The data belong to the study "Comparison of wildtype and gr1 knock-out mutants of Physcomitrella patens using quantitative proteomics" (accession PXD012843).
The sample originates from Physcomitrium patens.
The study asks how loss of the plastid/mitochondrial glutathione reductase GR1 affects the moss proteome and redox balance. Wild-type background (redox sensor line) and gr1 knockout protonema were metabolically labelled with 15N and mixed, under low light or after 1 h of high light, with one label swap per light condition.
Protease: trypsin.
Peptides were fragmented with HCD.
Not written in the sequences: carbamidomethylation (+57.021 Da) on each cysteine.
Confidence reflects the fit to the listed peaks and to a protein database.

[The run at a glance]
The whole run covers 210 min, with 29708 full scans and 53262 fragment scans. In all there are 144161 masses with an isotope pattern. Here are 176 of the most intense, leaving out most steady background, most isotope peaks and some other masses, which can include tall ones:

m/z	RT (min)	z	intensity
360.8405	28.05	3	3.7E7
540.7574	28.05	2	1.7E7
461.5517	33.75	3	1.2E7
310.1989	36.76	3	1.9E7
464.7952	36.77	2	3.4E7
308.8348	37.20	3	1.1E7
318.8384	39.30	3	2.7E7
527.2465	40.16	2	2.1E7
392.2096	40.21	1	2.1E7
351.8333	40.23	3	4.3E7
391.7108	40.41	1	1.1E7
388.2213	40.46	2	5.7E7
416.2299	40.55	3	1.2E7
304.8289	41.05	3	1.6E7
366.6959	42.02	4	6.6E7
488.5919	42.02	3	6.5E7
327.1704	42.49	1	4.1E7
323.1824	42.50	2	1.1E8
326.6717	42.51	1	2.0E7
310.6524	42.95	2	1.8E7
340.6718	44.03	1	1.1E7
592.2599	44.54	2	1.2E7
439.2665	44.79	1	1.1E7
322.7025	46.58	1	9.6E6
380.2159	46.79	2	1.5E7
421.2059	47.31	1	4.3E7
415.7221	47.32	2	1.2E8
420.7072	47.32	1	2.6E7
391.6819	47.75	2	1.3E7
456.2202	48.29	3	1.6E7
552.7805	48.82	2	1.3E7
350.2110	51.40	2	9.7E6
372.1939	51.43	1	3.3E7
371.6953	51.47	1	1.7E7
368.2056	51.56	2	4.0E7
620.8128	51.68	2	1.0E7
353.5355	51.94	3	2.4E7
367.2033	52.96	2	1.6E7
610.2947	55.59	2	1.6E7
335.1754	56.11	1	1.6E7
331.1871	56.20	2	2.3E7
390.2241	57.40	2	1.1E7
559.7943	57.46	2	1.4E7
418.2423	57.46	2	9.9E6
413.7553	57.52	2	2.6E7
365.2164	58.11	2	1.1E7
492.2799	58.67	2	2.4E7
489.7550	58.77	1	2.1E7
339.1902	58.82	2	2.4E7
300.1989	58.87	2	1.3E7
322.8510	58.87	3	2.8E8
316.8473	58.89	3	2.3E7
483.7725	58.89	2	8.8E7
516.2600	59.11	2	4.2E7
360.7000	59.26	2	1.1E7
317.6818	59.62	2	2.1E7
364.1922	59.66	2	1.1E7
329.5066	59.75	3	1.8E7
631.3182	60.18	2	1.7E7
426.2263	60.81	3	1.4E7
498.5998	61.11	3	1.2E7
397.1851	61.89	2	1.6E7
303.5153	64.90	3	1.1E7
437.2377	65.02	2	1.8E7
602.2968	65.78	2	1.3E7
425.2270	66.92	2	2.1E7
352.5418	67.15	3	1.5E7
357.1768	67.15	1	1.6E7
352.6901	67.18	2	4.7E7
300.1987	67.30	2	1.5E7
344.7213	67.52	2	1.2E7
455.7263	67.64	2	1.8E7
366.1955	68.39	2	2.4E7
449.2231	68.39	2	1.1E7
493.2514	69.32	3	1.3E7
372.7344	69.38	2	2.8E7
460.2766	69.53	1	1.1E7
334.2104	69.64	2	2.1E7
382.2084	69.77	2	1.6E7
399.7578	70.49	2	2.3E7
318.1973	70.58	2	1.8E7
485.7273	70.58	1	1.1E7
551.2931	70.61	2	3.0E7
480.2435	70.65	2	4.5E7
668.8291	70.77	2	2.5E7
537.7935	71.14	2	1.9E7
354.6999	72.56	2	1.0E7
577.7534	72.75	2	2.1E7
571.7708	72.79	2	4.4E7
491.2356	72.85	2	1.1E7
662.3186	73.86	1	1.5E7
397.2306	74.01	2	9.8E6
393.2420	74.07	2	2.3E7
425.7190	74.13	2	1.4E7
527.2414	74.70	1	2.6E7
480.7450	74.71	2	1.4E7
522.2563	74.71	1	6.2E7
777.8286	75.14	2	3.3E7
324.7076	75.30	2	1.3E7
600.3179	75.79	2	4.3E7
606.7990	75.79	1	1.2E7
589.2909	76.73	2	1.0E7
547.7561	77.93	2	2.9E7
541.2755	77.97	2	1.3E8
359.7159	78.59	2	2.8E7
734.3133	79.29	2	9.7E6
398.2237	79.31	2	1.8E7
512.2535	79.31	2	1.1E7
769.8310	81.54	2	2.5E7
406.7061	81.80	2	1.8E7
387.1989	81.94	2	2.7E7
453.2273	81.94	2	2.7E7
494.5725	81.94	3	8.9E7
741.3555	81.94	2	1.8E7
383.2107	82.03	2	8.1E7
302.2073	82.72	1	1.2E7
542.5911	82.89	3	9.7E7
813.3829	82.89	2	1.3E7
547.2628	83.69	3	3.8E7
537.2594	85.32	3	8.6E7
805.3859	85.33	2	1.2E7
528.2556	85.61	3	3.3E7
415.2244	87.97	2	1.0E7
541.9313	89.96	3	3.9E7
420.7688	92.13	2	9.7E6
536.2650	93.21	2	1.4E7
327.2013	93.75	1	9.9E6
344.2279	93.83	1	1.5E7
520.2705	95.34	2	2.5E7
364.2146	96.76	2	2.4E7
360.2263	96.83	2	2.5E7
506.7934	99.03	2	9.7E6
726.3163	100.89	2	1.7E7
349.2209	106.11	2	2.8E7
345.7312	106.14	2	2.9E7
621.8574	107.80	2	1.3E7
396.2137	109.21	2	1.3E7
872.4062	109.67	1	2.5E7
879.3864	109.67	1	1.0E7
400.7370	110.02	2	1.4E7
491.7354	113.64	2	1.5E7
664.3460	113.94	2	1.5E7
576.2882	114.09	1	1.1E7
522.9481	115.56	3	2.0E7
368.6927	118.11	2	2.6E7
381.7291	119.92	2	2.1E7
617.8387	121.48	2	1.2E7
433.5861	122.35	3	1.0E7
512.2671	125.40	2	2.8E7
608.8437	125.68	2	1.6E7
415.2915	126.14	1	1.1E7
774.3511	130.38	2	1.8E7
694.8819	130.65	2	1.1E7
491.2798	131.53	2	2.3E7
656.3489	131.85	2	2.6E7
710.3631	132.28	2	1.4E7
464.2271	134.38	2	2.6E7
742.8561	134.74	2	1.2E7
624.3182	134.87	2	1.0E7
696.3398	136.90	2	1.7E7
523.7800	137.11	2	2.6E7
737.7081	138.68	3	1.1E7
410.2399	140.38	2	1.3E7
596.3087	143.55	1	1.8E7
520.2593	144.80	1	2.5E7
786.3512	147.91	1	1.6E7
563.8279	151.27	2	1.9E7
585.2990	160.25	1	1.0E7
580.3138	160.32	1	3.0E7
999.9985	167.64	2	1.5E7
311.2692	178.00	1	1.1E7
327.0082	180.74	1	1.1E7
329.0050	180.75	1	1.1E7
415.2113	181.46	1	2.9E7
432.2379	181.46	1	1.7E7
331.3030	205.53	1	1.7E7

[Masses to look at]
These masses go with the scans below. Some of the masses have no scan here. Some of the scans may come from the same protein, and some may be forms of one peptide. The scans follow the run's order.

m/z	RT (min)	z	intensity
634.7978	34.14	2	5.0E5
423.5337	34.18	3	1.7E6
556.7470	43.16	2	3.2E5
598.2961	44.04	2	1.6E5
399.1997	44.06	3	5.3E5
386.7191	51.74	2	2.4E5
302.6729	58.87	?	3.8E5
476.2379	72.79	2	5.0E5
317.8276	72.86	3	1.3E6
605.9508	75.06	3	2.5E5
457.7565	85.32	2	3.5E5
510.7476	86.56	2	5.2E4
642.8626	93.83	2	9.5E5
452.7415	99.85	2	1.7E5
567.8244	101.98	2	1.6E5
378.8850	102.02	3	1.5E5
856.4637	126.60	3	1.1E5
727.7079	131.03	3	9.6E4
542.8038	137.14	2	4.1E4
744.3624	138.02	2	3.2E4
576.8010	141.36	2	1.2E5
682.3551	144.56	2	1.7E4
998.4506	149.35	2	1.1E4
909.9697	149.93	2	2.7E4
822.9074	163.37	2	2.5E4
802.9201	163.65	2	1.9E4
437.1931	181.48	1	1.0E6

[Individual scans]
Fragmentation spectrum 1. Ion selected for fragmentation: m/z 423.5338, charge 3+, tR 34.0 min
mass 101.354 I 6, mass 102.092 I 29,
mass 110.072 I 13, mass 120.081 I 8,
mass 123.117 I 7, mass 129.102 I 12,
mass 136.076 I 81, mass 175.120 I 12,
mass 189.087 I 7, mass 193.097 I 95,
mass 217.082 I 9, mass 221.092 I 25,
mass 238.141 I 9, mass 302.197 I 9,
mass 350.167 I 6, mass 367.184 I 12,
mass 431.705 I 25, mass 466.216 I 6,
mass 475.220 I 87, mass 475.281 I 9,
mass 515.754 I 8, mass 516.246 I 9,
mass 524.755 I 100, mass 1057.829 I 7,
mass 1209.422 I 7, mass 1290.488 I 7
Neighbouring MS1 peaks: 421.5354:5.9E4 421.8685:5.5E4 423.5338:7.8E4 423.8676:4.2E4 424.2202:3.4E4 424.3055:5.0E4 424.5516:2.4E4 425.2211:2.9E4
Identified fragments: 136.076: Imm-Y | 175.120: y1 | 189.087: internal SE-28 | 193.097: a2 | 217.082: internal SE | 221.092: b2 | 238.141: y4^2 | 367.184: y6^2 | 431.705: y7^2 | 466.216: y8-18^2 | 475.220: y8^2 | 515.754: y9-18^2 | 516.246: y9-17^2 | 524.755: y9^2
Rank 1: GYVSEEESGRR
Match confidence: 0.99
Next best: none
Protein: NADPH-protochlorophyllide oxidoreductase (PpPOR2, Q75WT5)

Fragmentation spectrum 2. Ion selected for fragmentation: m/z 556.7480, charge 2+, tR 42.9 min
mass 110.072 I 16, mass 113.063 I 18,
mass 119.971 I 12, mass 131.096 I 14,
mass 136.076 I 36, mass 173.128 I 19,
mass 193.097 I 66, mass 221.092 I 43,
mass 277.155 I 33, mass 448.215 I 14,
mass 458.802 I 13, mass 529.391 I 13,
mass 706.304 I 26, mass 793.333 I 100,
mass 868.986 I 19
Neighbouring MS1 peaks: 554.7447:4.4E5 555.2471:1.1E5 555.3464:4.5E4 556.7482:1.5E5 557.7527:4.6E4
Identified fragments: 136.076: Imm-Y | 193.097: a2 | 221.092: b2 | 448.215: y4 | 706.304: y6 | 793.333: y7
Rank 1: GYVSEEESGR
Match confidence: 0.90
Next best: none
Protein: NADPH-protochlorophyllide oxidoreductase (PpPOR2, Q75WT5)

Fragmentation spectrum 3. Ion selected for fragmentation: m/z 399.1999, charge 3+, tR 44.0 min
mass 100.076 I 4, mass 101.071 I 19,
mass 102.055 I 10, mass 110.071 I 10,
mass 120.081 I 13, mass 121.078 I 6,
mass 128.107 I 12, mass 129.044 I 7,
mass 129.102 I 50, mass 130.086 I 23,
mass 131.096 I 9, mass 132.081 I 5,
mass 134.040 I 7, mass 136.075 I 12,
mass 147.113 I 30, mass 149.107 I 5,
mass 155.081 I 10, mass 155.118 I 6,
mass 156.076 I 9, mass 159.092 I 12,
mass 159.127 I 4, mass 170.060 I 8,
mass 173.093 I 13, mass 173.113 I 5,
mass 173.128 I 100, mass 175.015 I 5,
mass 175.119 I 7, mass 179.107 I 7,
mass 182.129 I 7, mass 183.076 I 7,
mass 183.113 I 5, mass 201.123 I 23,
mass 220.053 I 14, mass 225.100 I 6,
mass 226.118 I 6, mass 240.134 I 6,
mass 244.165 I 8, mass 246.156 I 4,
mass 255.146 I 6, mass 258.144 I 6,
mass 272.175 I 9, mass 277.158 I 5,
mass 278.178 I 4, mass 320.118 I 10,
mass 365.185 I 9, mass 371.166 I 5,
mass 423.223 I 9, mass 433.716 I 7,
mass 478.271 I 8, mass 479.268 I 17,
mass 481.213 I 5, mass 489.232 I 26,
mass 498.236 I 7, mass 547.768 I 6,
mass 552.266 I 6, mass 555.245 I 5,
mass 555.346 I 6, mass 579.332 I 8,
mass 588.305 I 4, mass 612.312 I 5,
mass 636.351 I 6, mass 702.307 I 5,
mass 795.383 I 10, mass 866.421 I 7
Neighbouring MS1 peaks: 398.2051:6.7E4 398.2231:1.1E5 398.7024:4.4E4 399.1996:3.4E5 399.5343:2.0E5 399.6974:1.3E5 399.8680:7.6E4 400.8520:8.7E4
Identified fragments: 102.055: Imm-E | 120.081: Imm-F | 129.102: y1-18 | 130.086: y1-17 | 147.113: y1 | 173.128: a2 | 183.113: b2-18 | 201.123: b2 | 258.144: y2-18 | 423.223: y3 | 433.716: y7^2 | 489.232: y8-18^2 | 498.236: y8^2 | 547.768: y9^2 | 552.266: y4 | 795.383: y6 | 866.421: y7
Rank 1: TVEADKEFEK
Match confidence: 0.99
Next best: none
Protein: Hyaluronan/mRNA-binding protein domain-containing protein (LOC112284872, A9SND7)

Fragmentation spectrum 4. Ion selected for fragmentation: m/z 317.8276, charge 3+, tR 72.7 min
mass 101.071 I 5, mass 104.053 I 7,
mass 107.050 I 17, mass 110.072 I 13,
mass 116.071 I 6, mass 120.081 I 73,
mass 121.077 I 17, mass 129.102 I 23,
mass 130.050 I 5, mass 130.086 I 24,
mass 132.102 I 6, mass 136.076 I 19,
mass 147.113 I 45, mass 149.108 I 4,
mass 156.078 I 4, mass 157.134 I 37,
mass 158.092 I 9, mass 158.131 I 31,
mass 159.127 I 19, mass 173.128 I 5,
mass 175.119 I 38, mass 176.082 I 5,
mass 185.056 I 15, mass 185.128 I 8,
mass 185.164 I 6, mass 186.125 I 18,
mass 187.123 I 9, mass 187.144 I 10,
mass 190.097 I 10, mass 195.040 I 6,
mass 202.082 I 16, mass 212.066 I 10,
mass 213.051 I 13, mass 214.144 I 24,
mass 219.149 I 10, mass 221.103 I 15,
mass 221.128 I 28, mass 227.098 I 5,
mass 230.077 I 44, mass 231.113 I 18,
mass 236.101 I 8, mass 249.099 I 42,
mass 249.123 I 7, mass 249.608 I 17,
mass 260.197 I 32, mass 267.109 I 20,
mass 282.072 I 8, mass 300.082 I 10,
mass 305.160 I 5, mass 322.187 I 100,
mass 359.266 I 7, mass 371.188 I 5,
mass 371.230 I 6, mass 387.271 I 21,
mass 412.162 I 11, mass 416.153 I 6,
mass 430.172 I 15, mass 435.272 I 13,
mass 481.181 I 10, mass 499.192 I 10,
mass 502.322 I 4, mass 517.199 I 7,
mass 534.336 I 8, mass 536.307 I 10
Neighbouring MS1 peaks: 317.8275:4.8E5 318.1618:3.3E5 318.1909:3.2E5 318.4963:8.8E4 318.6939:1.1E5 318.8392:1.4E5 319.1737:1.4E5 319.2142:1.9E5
Identified fragments: 110.072: Imm-H | 120.081: Imm-F | 136.076: Imm-Y | 158.092: y1-17 | 175.119: y1 | 249.099: b2-18 | 267.109: b2 | 305.160: y2-17 | 322.187: y2 | 412.162: b3-18 | 430.172: b3 | 435.272: y3 | 499.192: b4-18 | 517.199: b4
Rank 1: EHYSLFR
Match confidence: 0.99
Next best: none
Protein: NADPH-protochlorophyllide oxidoreductase (PpPOR2, Q75WT5)

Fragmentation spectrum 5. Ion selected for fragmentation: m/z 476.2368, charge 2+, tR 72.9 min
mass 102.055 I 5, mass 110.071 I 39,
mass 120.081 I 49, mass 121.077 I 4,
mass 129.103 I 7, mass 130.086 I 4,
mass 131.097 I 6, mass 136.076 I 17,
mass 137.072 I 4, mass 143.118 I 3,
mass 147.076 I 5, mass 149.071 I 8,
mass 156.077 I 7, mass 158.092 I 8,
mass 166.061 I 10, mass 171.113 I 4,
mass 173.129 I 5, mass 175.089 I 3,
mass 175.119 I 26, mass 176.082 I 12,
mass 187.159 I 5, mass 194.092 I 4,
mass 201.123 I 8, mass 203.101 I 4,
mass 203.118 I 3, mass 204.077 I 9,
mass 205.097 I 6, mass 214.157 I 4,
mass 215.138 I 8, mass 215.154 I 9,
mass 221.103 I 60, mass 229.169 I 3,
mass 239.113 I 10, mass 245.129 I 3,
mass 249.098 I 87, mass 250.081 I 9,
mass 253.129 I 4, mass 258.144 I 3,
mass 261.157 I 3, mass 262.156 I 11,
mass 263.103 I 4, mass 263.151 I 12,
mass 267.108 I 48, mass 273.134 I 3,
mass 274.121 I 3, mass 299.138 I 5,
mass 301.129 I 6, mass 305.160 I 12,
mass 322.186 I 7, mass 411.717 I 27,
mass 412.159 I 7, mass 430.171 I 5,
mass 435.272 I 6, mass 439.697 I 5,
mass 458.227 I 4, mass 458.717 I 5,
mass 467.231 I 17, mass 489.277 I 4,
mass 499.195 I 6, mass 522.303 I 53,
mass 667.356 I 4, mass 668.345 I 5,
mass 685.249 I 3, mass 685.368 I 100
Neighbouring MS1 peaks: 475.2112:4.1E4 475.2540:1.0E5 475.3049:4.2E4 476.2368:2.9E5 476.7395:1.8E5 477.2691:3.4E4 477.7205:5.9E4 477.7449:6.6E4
The same neutral mass as scan 4, at another charge and at about the same time. Shared peaks include that scan's b2, b3, y1, y2 and y3.
Identified fragments: 102.055: a1 | 110.071: Imm-H | 120.081: Imm-F | 136.076: Imm-Y | 158.092: y1-17 | 173.129: internal SL-28 | 175.119: y1 | 201.123: internal SL | 239.113: a2 | 249.098: b2-18 | 261.157: internal LF | 267.108: b2 | 273.134: internal HY-28 | 301.129: internal HY | 305.160: y2-17 | 322.186: y2 | 411.717: y6^2 | 412.159: b3-18 | 430.171: b3 | 435.272: y3 | 467.231: p-18^2 | 499.195: b4-18 | 522.303: y4 | 667.356: y5-18 | 668.345: y5-17 | 685.368: y5
Rank 1: EHYSLFR
Match confidence: 0.99
Next best: none
Protein: NADPH-protochlorophyllide oxidoreductase (PpPOR2, Q75WT5)

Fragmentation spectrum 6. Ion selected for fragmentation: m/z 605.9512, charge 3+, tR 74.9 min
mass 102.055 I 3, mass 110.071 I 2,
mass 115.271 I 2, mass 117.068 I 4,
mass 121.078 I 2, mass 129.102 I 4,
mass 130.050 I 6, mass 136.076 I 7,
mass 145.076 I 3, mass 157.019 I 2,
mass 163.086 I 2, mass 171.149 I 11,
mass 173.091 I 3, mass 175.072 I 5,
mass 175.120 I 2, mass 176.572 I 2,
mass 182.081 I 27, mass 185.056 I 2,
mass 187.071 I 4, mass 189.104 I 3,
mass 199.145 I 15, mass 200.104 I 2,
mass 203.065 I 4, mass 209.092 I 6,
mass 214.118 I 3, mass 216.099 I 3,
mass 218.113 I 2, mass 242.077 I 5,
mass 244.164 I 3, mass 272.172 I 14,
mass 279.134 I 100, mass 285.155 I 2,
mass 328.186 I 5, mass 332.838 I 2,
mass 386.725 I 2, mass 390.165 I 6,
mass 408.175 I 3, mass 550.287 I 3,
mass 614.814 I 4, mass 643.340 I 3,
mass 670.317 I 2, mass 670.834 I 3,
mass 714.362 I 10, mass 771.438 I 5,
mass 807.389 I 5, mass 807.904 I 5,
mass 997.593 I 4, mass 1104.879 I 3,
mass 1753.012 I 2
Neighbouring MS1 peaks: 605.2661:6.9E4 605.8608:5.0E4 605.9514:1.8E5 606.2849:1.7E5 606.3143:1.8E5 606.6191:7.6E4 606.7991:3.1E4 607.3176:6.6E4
Identified fragments: 102.055: Imm-E | 175.072: a2 | 175.120: y1 | 185.056: b2-18 | 203.065: b2 | 242.077: b3-18 | 272.172: y2 | 550.287: y9^2 | 614.814: y10^2 | 643.340: y5 | 714.362: y12^2 | 771.438: y6 | 807.389: y14^2
Rank 1: DSGEAQENDVKLEEPR
Match confidence: 0.99
Next best: none
Protein: Chloroplast Tha4-2 (LOC112286180, Q6RJN4)

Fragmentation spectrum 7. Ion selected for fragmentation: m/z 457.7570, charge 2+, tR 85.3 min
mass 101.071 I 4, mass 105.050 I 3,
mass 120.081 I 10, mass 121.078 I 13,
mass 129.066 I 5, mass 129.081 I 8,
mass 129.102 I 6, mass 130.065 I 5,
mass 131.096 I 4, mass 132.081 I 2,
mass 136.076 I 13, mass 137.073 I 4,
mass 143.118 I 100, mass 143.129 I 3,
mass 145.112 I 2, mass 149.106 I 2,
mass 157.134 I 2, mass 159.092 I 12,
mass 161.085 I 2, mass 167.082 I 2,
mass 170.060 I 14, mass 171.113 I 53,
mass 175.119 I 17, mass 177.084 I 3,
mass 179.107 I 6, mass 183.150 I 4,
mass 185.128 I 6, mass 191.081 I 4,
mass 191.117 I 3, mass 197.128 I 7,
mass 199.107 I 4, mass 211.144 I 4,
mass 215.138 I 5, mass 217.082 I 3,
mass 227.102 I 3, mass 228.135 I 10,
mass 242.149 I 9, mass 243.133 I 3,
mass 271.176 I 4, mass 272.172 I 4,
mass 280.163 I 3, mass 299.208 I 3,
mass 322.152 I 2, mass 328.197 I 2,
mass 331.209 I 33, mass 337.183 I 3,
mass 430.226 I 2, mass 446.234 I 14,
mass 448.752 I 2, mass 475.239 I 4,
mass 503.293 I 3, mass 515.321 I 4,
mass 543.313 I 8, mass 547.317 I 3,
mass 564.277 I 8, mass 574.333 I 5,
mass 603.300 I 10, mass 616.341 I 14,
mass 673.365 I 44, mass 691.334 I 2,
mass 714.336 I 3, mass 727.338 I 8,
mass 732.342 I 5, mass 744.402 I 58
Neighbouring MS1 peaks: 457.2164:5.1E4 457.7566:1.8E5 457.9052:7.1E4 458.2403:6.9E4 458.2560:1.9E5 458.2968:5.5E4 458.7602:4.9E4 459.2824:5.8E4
Identified fragments: 101.071: internal AG-28 | 129.066: internal AG | 143.118: a2 | 157.134: internal LA-28 | 171.113: b2 | 175.119: y1 | 185.128: internal LA | 228.135: internal GGL | 242.149: b3 | 280.163: y5^2 | 331.209: y3 | 337.183: y7^2 | 446.234: y4 | 448.752: p-18^2 | 616.341: y6 | 673.365: y7 | 744.402: y8
Rank 1: GLAGGLDGVR
Match confidence: 0.99
Next best: none
Protein: NADPH-protochlorophyllide oxidoreductase (PpPOR2, Q75WT5)
Probably mixed in: KVSDLPEGANWR, charge 3, m/z 457.90; its peaks: 430.226: b4 | 475.239: y3 | 543.313: b5 | 603.300: y5 | 732.342: y6

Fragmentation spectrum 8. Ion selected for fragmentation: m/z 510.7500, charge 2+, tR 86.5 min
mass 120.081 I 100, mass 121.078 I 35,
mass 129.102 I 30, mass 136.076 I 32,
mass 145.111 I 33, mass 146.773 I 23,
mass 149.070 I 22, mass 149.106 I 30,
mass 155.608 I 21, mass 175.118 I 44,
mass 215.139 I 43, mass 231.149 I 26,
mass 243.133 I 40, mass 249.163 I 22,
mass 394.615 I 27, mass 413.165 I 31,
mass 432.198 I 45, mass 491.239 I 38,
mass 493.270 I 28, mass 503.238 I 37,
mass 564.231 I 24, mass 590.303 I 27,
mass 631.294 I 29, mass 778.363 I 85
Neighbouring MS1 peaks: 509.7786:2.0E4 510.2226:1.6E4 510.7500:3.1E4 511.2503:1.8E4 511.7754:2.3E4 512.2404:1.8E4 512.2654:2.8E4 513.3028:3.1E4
Identified fragments: 120.081: Imm-F | 175.118: y1 | 215.139: a2 | 243.133: b2 | 432.198: y3 | 503.238: y4 | 631.294: y5 | 778.363: y6
Rank 1: IEFQAPCR
Match confidence: 0.99
Next best: none
Protein: Transmembrane 9 superfamily member (LOC112289721, A9SWD1)

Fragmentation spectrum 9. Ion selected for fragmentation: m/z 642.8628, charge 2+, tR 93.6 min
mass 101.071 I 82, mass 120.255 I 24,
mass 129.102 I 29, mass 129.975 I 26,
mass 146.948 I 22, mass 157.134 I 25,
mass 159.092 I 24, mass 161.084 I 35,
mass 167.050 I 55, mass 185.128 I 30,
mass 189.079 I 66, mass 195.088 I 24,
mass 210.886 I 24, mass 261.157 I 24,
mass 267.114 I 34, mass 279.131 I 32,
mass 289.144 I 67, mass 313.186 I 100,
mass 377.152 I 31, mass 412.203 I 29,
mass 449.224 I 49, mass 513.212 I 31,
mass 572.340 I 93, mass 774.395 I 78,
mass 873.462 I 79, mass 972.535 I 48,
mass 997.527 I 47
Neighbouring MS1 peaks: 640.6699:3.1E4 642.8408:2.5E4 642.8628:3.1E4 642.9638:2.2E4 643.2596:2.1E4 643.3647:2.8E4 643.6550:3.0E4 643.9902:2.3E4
Identified fragments: 101.071: Imm-Q | 129.102: y1-18 | 157.134: a2 | 185.128: b2 | 261.157: y2 | 313.186: b3 | 572.340: y5 | 774.395: y7 | 873.462: y8 | 972.535: y9
Rank 1: LAQVVSDPTLNK
Match confidence: 0.99
Next best: none
Protein: a variant or close relative of NADPH-protochlorophyllide oxidoreductase (PpPOR2, Q75WT5)

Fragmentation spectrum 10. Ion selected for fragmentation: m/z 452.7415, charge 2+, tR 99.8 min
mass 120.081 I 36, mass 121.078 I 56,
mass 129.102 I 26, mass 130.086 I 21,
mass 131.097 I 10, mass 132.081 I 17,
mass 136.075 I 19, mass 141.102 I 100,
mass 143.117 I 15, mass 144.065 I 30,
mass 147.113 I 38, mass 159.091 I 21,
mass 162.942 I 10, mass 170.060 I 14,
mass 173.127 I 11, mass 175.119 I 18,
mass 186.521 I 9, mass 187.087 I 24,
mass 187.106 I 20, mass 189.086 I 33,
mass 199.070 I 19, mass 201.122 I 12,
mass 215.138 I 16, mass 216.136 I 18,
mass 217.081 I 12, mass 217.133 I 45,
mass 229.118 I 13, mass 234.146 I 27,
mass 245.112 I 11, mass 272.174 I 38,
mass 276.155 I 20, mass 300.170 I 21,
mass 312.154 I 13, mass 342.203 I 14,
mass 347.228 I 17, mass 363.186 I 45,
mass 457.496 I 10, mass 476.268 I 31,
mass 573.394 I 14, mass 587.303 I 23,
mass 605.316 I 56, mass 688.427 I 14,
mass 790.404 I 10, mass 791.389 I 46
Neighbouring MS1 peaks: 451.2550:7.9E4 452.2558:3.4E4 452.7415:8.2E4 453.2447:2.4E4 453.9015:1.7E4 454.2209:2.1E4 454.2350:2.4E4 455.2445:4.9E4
Identified fragments: 129.102: y1-18 | 130.086: y1-17 | 147.113: y1 | 159.091: Imm-W | 272.174: a2 | 276.155: y2 | 300.170: b2 | 363.186: y3 | 476.268: y4 | 587.303: y5-18 | 605.316: y5 | 791.389: y6
Rank 1: LWEISEK
Match confidence: 0.99
Next best: none
Protein: a variant or close relative of NADPH-protochlorophyllide oxidoreductase (PpPOR2, Q75WT5)

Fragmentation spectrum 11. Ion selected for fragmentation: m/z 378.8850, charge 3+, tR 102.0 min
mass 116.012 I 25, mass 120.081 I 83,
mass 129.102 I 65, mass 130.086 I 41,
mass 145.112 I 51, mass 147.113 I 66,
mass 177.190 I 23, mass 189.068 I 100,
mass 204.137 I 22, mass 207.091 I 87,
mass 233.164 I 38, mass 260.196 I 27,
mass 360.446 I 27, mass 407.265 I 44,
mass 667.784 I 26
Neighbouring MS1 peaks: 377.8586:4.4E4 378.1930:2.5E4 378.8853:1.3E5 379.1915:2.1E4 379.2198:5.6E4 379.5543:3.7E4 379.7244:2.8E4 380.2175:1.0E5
Identified fragments: 120.081: Imm-F | 129.102: y1-18 | 130.086: y1-17 | 147.113: y1 | 204.137: y3^2 | 260.196: y2 | 407.265: y3
Rank 1: KLEEDIFIK
Match confidence: 0.90
Next best: none
Protein: Hyaluronan/mRNA-binding protein domain-containing protein (LOC112284872, A9SND7)

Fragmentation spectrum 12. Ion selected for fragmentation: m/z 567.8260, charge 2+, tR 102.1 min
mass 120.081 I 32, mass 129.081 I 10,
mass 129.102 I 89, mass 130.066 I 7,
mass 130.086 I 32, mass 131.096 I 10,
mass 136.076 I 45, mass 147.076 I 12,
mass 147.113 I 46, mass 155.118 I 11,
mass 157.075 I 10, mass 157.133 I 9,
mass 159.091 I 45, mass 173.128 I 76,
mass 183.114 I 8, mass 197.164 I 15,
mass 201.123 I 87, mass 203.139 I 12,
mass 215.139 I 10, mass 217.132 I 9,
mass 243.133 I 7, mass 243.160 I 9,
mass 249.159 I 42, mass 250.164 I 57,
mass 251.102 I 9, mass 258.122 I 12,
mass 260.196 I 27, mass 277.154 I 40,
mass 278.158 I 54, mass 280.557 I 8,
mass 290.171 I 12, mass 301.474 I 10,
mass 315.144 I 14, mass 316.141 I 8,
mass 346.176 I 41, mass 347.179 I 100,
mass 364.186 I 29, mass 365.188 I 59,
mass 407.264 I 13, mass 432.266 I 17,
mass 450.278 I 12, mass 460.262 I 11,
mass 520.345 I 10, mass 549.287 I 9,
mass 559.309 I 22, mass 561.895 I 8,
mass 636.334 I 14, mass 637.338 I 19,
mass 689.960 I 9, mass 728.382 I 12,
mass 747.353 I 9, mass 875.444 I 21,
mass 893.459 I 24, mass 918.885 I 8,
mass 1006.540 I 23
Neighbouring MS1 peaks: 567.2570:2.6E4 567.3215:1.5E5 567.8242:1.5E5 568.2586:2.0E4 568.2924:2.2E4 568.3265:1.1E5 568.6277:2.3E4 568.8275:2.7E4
The same neutral mass as scan 11, at another charge and at about the same time. Shared peaks include that scan's y1, y2 and y3.
Identified fragments: 120.081: Imm-F | 129.102: y1-18 | 130.086: y1-17 | 147.113: y1 | 260.196: y2 | 407.264: y3 | 520.345: y4 | 559.309: p-17^2 | 728.382: b6 | 875.444: b7 | 893.459: y7 | 1006.540: y8
Rank 1: KLEEDIFIK
Match confidence: 0.99
Next best: none
Protein: Hyaluronan/mRNA-binding protein domain-containing protein (LOC112284872, A9SND7)

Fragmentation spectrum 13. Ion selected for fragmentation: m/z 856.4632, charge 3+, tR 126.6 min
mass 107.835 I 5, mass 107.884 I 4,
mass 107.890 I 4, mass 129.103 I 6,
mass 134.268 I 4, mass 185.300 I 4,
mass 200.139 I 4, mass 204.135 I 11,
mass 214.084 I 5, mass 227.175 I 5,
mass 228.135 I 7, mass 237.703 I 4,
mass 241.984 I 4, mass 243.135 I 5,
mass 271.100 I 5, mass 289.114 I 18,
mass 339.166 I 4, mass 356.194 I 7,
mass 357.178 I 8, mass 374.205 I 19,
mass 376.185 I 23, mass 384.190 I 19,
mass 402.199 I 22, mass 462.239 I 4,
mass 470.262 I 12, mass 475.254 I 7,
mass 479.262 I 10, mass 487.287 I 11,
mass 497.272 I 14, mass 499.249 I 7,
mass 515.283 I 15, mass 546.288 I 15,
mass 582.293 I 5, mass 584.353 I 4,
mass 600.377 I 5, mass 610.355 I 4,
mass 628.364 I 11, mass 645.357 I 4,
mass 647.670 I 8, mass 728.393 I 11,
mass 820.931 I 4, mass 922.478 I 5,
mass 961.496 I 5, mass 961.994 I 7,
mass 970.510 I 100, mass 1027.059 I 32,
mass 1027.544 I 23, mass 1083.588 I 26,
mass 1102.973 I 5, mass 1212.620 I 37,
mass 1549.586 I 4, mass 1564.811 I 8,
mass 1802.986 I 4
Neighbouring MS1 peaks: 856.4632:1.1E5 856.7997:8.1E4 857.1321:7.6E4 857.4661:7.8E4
Identified fragments: 129.103: y1-18 | 204.135: y2 | 214.084: b3-18 | 227.175: internal IL | 228.135: internal GGI | 271.100: b4-18 | 289.114: b4 | 374.205: a5 | 376.185: y4 | 384.190: b5-18 | 402.199: b5 | 475.254: y5 | 487.287: a6 | 497.272: b6-18 | 499.249: internal PTTAQ | 515.283: b6 | 546.288: y6 | 610.355: b7-18 | 628.364: b7 | 645.357: y7 | 820.931: y17^2 | 961.496: y20-18^2 | 961.994: y20-18^2+i | 970.510: y20^2 | 1027.059: y21^2 | 1083.588: y22^2 | 1212.620: y13
Rank 1: SSGGILLPTTAQTKPQGGEVVAVGDGK
Match confidence: 0.90
Next best: none
Protein: 20 kDa chaperonin, chloroplastic (LOC112272809, A9U501)

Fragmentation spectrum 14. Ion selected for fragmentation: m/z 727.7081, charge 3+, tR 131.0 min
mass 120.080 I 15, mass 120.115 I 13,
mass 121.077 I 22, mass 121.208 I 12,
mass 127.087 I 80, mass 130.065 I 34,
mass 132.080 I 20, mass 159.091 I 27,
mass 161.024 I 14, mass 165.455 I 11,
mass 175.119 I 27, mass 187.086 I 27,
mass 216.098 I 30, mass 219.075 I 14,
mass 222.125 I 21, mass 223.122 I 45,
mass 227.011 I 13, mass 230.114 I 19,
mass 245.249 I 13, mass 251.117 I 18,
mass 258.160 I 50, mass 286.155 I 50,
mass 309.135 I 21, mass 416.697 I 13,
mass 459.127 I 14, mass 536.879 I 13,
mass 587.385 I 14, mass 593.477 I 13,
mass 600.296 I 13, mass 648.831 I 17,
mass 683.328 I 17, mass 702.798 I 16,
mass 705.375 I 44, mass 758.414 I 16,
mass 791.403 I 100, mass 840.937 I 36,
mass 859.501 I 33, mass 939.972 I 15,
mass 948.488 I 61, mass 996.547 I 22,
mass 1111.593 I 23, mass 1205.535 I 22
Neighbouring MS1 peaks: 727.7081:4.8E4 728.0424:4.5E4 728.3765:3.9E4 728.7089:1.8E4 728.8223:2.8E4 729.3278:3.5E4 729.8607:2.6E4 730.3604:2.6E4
Identified fragments: 159.091: Imm-W | 175.119: y1 | 216.098: internal TN | 230.114: internal QT | 258.160: a2 | 286.155: b2 | 587.385: y5 | 648.831: y12^2 | 705.375: y13^2 | 791.403: y15^2 | 840.937: y16^2 | 859.501: y8 | 939.972: y18-17^2 | 948.488: y18^2 | 996.547: y9 | 1111.593: y10
Rank 1: VWTNVGDLGQDHSGQTVLVR
Match confidence: 0.99
Next best: none
Protein: aspartate--tRNA ligase (LOC112274283, A0A7I4C6V1)

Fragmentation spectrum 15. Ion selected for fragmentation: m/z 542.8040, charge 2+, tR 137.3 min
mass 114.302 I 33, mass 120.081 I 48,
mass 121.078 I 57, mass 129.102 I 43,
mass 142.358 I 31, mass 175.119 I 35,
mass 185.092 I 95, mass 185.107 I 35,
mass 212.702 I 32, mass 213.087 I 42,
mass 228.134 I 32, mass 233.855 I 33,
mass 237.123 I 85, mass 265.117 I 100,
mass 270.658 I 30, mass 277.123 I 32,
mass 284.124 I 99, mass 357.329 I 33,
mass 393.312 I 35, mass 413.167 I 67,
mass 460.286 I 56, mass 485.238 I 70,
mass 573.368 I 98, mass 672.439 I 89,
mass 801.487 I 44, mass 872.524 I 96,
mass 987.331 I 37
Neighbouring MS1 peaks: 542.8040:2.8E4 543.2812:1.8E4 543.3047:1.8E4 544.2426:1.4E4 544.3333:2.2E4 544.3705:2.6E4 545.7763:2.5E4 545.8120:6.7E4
Identified fragments: 175.119: y1 | 185.092: a2 | 213.087: b2 | 284.124: b3 | 413.167: b4 | 460.286: y4 | 573.368: y5 | 672.439: y6 | 801.487: y7 | 872.524: y8
Rank 1: DPAEVIATLR
Match confidence: 0.99
Next best: none
Protein: Ribulose-phosphate 3-epimerase (LOC112295085, A9RDV0)

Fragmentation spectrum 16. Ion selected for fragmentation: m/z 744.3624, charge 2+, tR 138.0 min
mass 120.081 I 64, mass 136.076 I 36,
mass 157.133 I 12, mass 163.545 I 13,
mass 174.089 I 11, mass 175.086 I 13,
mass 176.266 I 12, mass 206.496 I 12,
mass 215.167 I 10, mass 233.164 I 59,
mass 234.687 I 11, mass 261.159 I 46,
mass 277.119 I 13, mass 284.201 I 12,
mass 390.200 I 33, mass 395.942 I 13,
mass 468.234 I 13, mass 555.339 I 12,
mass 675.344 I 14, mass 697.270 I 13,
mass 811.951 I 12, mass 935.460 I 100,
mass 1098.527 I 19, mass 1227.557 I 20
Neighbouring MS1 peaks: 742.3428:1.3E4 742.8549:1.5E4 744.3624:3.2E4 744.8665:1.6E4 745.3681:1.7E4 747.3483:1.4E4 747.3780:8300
Identified fragments: 120.081: Imm-F | 136.076: Imm-Y | 233.164: a2 | 261.159: b2 | 277.119: internal FE | 390.200: b3 | 468.234: y8^2 | 675.344: y6 | 935.460: y8 | 1098.527: y9 | 1227.557: y10
Rank 1: LFEYPYADNSLR
Match confidence: 0.90
Next best: none
Protein: beta-glucosidase (LOC112284018, A0A2K1KDT4)

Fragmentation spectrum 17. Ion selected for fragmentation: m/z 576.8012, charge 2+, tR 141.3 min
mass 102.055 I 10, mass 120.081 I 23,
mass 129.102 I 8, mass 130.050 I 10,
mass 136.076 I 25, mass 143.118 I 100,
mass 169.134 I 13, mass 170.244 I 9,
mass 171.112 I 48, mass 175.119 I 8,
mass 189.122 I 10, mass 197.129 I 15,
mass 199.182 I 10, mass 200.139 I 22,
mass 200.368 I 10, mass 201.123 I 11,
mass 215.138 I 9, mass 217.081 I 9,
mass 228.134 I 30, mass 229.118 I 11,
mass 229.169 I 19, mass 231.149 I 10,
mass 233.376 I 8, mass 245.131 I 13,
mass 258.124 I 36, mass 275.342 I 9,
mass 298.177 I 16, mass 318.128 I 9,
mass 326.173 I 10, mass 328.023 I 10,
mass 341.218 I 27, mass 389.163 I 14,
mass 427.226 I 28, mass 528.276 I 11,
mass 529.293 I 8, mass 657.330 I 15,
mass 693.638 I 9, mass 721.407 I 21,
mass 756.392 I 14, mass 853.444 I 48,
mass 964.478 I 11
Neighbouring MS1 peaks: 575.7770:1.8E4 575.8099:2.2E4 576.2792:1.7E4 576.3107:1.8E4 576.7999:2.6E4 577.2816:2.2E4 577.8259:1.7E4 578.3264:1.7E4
Identified fragments: 102.055: Imm-E | 120.081: Imm-F | 129.102: y1-18 | 143.118: a2 | 169.134: internal PV-28 | 171.112: b2 | 197.129: internal PV | 201.123: internal VE-28 | 229.118: internal VE | 326.173: internal EPV | 427.226: y7^2 | 528.276: y4 | 657.330: y5 | 756.392: y6 | 853.444: y7 | 964.478: y8-18
Rank 1: GIEPVEFSFK
Match confidence: 0.99
Next best: none
Protein: Uncharacterized protein (PHYPA_007473, A0A2K1KJ51)

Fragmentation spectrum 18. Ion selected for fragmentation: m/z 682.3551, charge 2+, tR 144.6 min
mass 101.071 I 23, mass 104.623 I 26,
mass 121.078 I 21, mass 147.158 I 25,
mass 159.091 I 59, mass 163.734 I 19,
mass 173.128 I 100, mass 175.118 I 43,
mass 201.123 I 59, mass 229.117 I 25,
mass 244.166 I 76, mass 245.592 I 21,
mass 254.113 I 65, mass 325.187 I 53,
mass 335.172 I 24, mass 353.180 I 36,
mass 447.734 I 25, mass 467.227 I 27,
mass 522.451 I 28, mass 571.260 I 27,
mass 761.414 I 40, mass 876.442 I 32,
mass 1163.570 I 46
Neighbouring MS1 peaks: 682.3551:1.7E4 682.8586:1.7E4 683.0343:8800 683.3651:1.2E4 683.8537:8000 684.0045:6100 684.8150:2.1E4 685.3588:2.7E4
Identified fragments: no assignments
Rank 1: none found

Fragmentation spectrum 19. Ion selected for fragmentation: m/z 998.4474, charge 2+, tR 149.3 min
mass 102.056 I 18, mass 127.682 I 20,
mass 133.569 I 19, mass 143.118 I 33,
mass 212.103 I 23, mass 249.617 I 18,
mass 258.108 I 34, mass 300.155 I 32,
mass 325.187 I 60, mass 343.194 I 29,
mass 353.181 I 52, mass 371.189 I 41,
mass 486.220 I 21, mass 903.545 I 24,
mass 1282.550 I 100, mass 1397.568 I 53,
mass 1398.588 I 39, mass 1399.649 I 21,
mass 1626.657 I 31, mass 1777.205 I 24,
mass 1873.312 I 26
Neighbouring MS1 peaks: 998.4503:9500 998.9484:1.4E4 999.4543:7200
Identified fragments: 102.056: a1 | 258.108: b3 | 300.155: internal GIE | 353.181: b4-18 | 371.189: b4 | 1282.550: y11 | 1397.568: y12
Rank 1: EAGIEVDPMADFNTETEK
Match confidence: 0.60
Next best: none
Protein: aspartate--tRNA ligase (LOC112274283, A0A7I4C6V1), if the peptide is right

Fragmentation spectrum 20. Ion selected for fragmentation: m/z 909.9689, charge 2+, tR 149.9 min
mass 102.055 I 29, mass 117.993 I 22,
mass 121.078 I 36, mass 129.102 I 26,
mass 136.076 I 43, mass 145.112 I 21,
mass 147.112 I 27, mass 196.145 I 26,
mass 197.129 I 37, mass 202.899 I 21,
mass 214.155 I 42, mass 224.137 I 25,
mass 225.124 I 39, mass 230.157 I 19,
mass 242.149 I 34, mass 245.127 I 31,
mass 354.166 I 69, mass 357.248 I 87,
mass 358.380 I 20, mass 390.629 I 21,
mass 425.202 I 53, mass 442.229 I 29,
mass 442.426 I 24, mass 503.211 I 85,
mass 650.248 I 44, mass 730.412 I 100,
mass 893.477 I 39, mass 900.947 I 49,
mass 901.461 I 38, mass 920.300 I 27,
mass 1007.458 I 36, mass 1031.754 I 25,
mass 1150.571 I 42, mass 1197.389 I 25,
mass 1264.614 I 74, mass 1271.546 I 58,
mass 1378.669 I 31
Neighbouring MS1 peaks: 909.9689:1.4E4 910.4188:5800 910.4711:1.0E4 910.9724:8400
Identified fragments: 102.055: Imm-E | 129.102: y1-18 | 136.076: Imm-Y | 147.112: y1 | 214.155: a2 | 224.137: b2-18 | 225.124: b2-17 | 242.149: b2 | 245.127: internal PF | 354.166: b3-17 | 357.248: y3 | 425.202: b4-17 | 442.229: b4 | 730.412: y6 | 893.477: y7 | 900.947: p-18^2 | 901.461: p-17^2 | 1150.571: y9 | 1264.614: y10
Rank 1: QLEAINEQYPFEPLK
Match confidence: 0.99
Next best: none
Protein: aspartate--tRNA ligase (LOC112274283, A0A7I4C6V1)

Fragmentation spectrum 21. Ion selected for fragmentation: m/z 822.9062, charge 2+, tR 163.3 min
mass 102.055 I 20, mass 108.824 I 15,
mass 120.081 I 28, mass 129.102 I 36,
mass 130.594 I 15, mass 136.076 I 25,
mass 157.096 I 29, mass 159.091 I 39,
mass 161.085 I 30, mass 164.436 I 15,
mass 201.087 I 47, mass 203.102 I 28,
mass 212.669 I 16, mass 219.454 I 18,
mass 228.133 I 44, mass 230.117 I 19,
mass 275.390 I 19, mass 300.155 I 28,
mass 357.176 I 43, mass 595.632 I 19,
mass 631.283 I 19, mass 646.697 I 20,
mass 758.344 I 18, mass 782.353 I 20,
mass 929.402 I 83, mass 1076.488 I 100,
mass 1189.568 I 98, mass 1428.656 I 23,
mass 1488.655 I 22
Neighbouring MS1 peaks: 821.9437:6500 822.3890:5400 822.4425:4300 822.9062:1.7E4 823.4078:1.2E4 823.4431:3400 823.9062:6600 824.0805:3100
Identified fragments: 102.055: Imm-E | 120.081: Imm-F | 129.102: a2 | 136.076: Imm-Y | 157.096: b2 | 201.087: internal AE | 228.133: b3 | 300.155: internal VAE | 357.176: b4 | 758.344: y6 | 929.402: y8 | 1076.488: y9 | 1189.568: y10
Rank 1: GVAEVLFGNYEFSGR
Match confidence: 0.99
Next best: none
Protein: beta-glucosidase (LOC112284018, A0A2K1KDT4)

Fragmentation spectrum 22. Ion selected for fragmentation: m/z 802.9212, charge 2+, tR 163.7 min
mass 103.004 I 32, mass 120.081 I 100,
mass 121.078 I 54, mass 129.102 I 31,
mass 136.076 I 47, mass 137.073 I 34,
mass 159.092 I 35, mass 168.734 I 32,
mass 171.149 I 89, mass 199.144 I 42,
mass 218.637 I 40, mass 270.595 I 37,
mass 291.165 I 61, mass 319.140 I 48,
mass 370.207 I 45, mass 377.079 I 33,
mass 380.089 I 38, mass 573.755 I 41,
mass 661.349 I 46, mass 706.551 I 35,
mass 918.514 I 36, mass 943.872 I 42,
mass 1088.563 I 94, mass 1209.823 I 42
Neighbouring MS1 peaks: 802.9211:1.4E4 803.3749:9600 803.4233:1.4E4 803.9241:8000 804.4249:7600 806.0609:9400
Identified fragments: 120.081: Imm-F | 129.102: y1-18 | 171.149: a2 | 199.144: b2 | 291.165: y3 | 319.140: internal NGF | 370.207: b4 | 661.349: y7 | 1088.563: y11
Rank 1: VVNGFADQIADALSGK
Match confidence: 0.90
Next best: none
Protein: DUF4419 domain-containing protein (PHYPA_006006, A0A2K1KMV6)

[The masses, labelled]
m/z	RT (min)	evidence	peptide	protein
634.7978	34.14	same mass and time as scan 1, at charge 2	GYVSEEESGRR	PpPOR2
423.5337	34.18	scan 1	GYVSEEESGRR	PpPOR2
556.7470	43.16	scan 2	GYVSEEESGR	PpPOR2
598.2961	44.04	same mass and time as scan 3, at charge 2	TVEADKEFEK	Hyaluronan/mRNA-binding protein domain-containing protein (A9SND7)
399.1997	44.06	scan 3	TVEADKEFEK	Hyaluronan/mRNA-binding protein domain-containing protein (A9SND7)
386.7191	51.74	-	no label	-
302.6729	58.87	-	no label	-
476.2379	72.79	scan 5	EHYSLFR	PpPOR2
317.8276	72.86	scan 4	EHYSLFR	PpPOR2
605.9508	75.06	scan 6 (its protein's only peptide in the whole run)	DSGEAQENDVKLEEPR	Chloroplast Tha4-2 (Q6RJN4) (rests on one peptide)
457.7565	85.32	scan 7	GLAGGLDGVR	PpPOR2
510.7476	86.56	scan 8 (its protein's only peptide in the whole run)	IEFQAPCR	Transmembrane 9 superfamily member (A9SWD1) (rests on one peptide)
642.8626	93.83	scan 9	LAQVVSDPTLNK	a variant or close relative of PpPOR2
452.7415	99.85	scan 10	LWEISEK	a variant or close relative of PpPOR2
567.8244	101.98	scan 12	KLEEDIFIK	Hyaluronan/mRNA-binding protein domain-containing protein (A9SND7)
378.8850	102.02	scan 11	KLEEDIFIK	Hyaluronan/mRNA-binding protein domain-containing protein (A9SND7)
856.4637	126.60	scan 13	SSGGILLPTTAQTKPQGGEVVAVGDGK	20 kDa chaperonin, chloroplastic (A9U501)
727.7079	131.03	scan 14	VWTNVGDLGQDHSGQTVLVR	aspartate--tRNA ligase (A0A7I4C6V1)
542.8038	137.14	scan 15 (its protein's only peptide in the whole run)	DPAEVIATLR	Ribulose-phosphate 3-epimerase (A9RDV0) (rests on one peptide)
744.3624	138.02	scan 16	LFEYPYADNSLR	beta-glucosidase (A0A2K1KDT4)
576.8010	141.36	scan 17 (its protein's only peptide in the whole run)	GIEPVEFSFK	Uncharacterized protein (A0A2K1KJ51) (rests on one peptide)
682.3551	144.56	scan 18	no label	-
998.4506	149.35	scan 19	EAGIEVDPMADFNTETEK (uncertain)	aspartate--tRNA ligase (A0A7I4C6V1), if the peptide is right
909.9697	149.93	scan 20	QLEAINEQYPFEPLK	aspartate--tRNA ligase (A0A7I4C6V1)
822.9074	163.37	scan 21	GVAEVLFGNYEFSGR	beta-glucosidase (A0A2K1KDT4)
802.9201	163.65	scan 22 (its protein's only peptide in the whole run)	VVNGFADQIADALSGK	DUF4419 domain-containing protein (A0A2K1KMV6) (rests on one peptide)
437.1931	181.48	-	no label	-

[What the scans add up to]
- Scans 1, 2, 4, 5, 7, 9 and 10: 6 peptides of NADPH-protochlorophyllide oxidoreductase (PpPOR2, Q75WT5) or of its close relatives.
- Scans 3, 11 and 12: 2 peptides of Hyaluronan/mRNA-binding protein domain-containing protein (LOC112284872, A9SND7). These scans cover residues 273-282 and 290-298 of its 401 residues.
- Scans 14 and 20: 2 peptides of aspartate--tRNA ligase (LOC112274283, A0A7I4C6V1). These scans cover residues 92-111 and 377-391 of its 554 residues. Scan 19 may belong here too.
- Scans 16 and 21: 2 peptides of beta-glucosidase (LOC112284018, A0A2K1KDT4). These scans cover residues 383-394 and 577-591 of its 629 residues.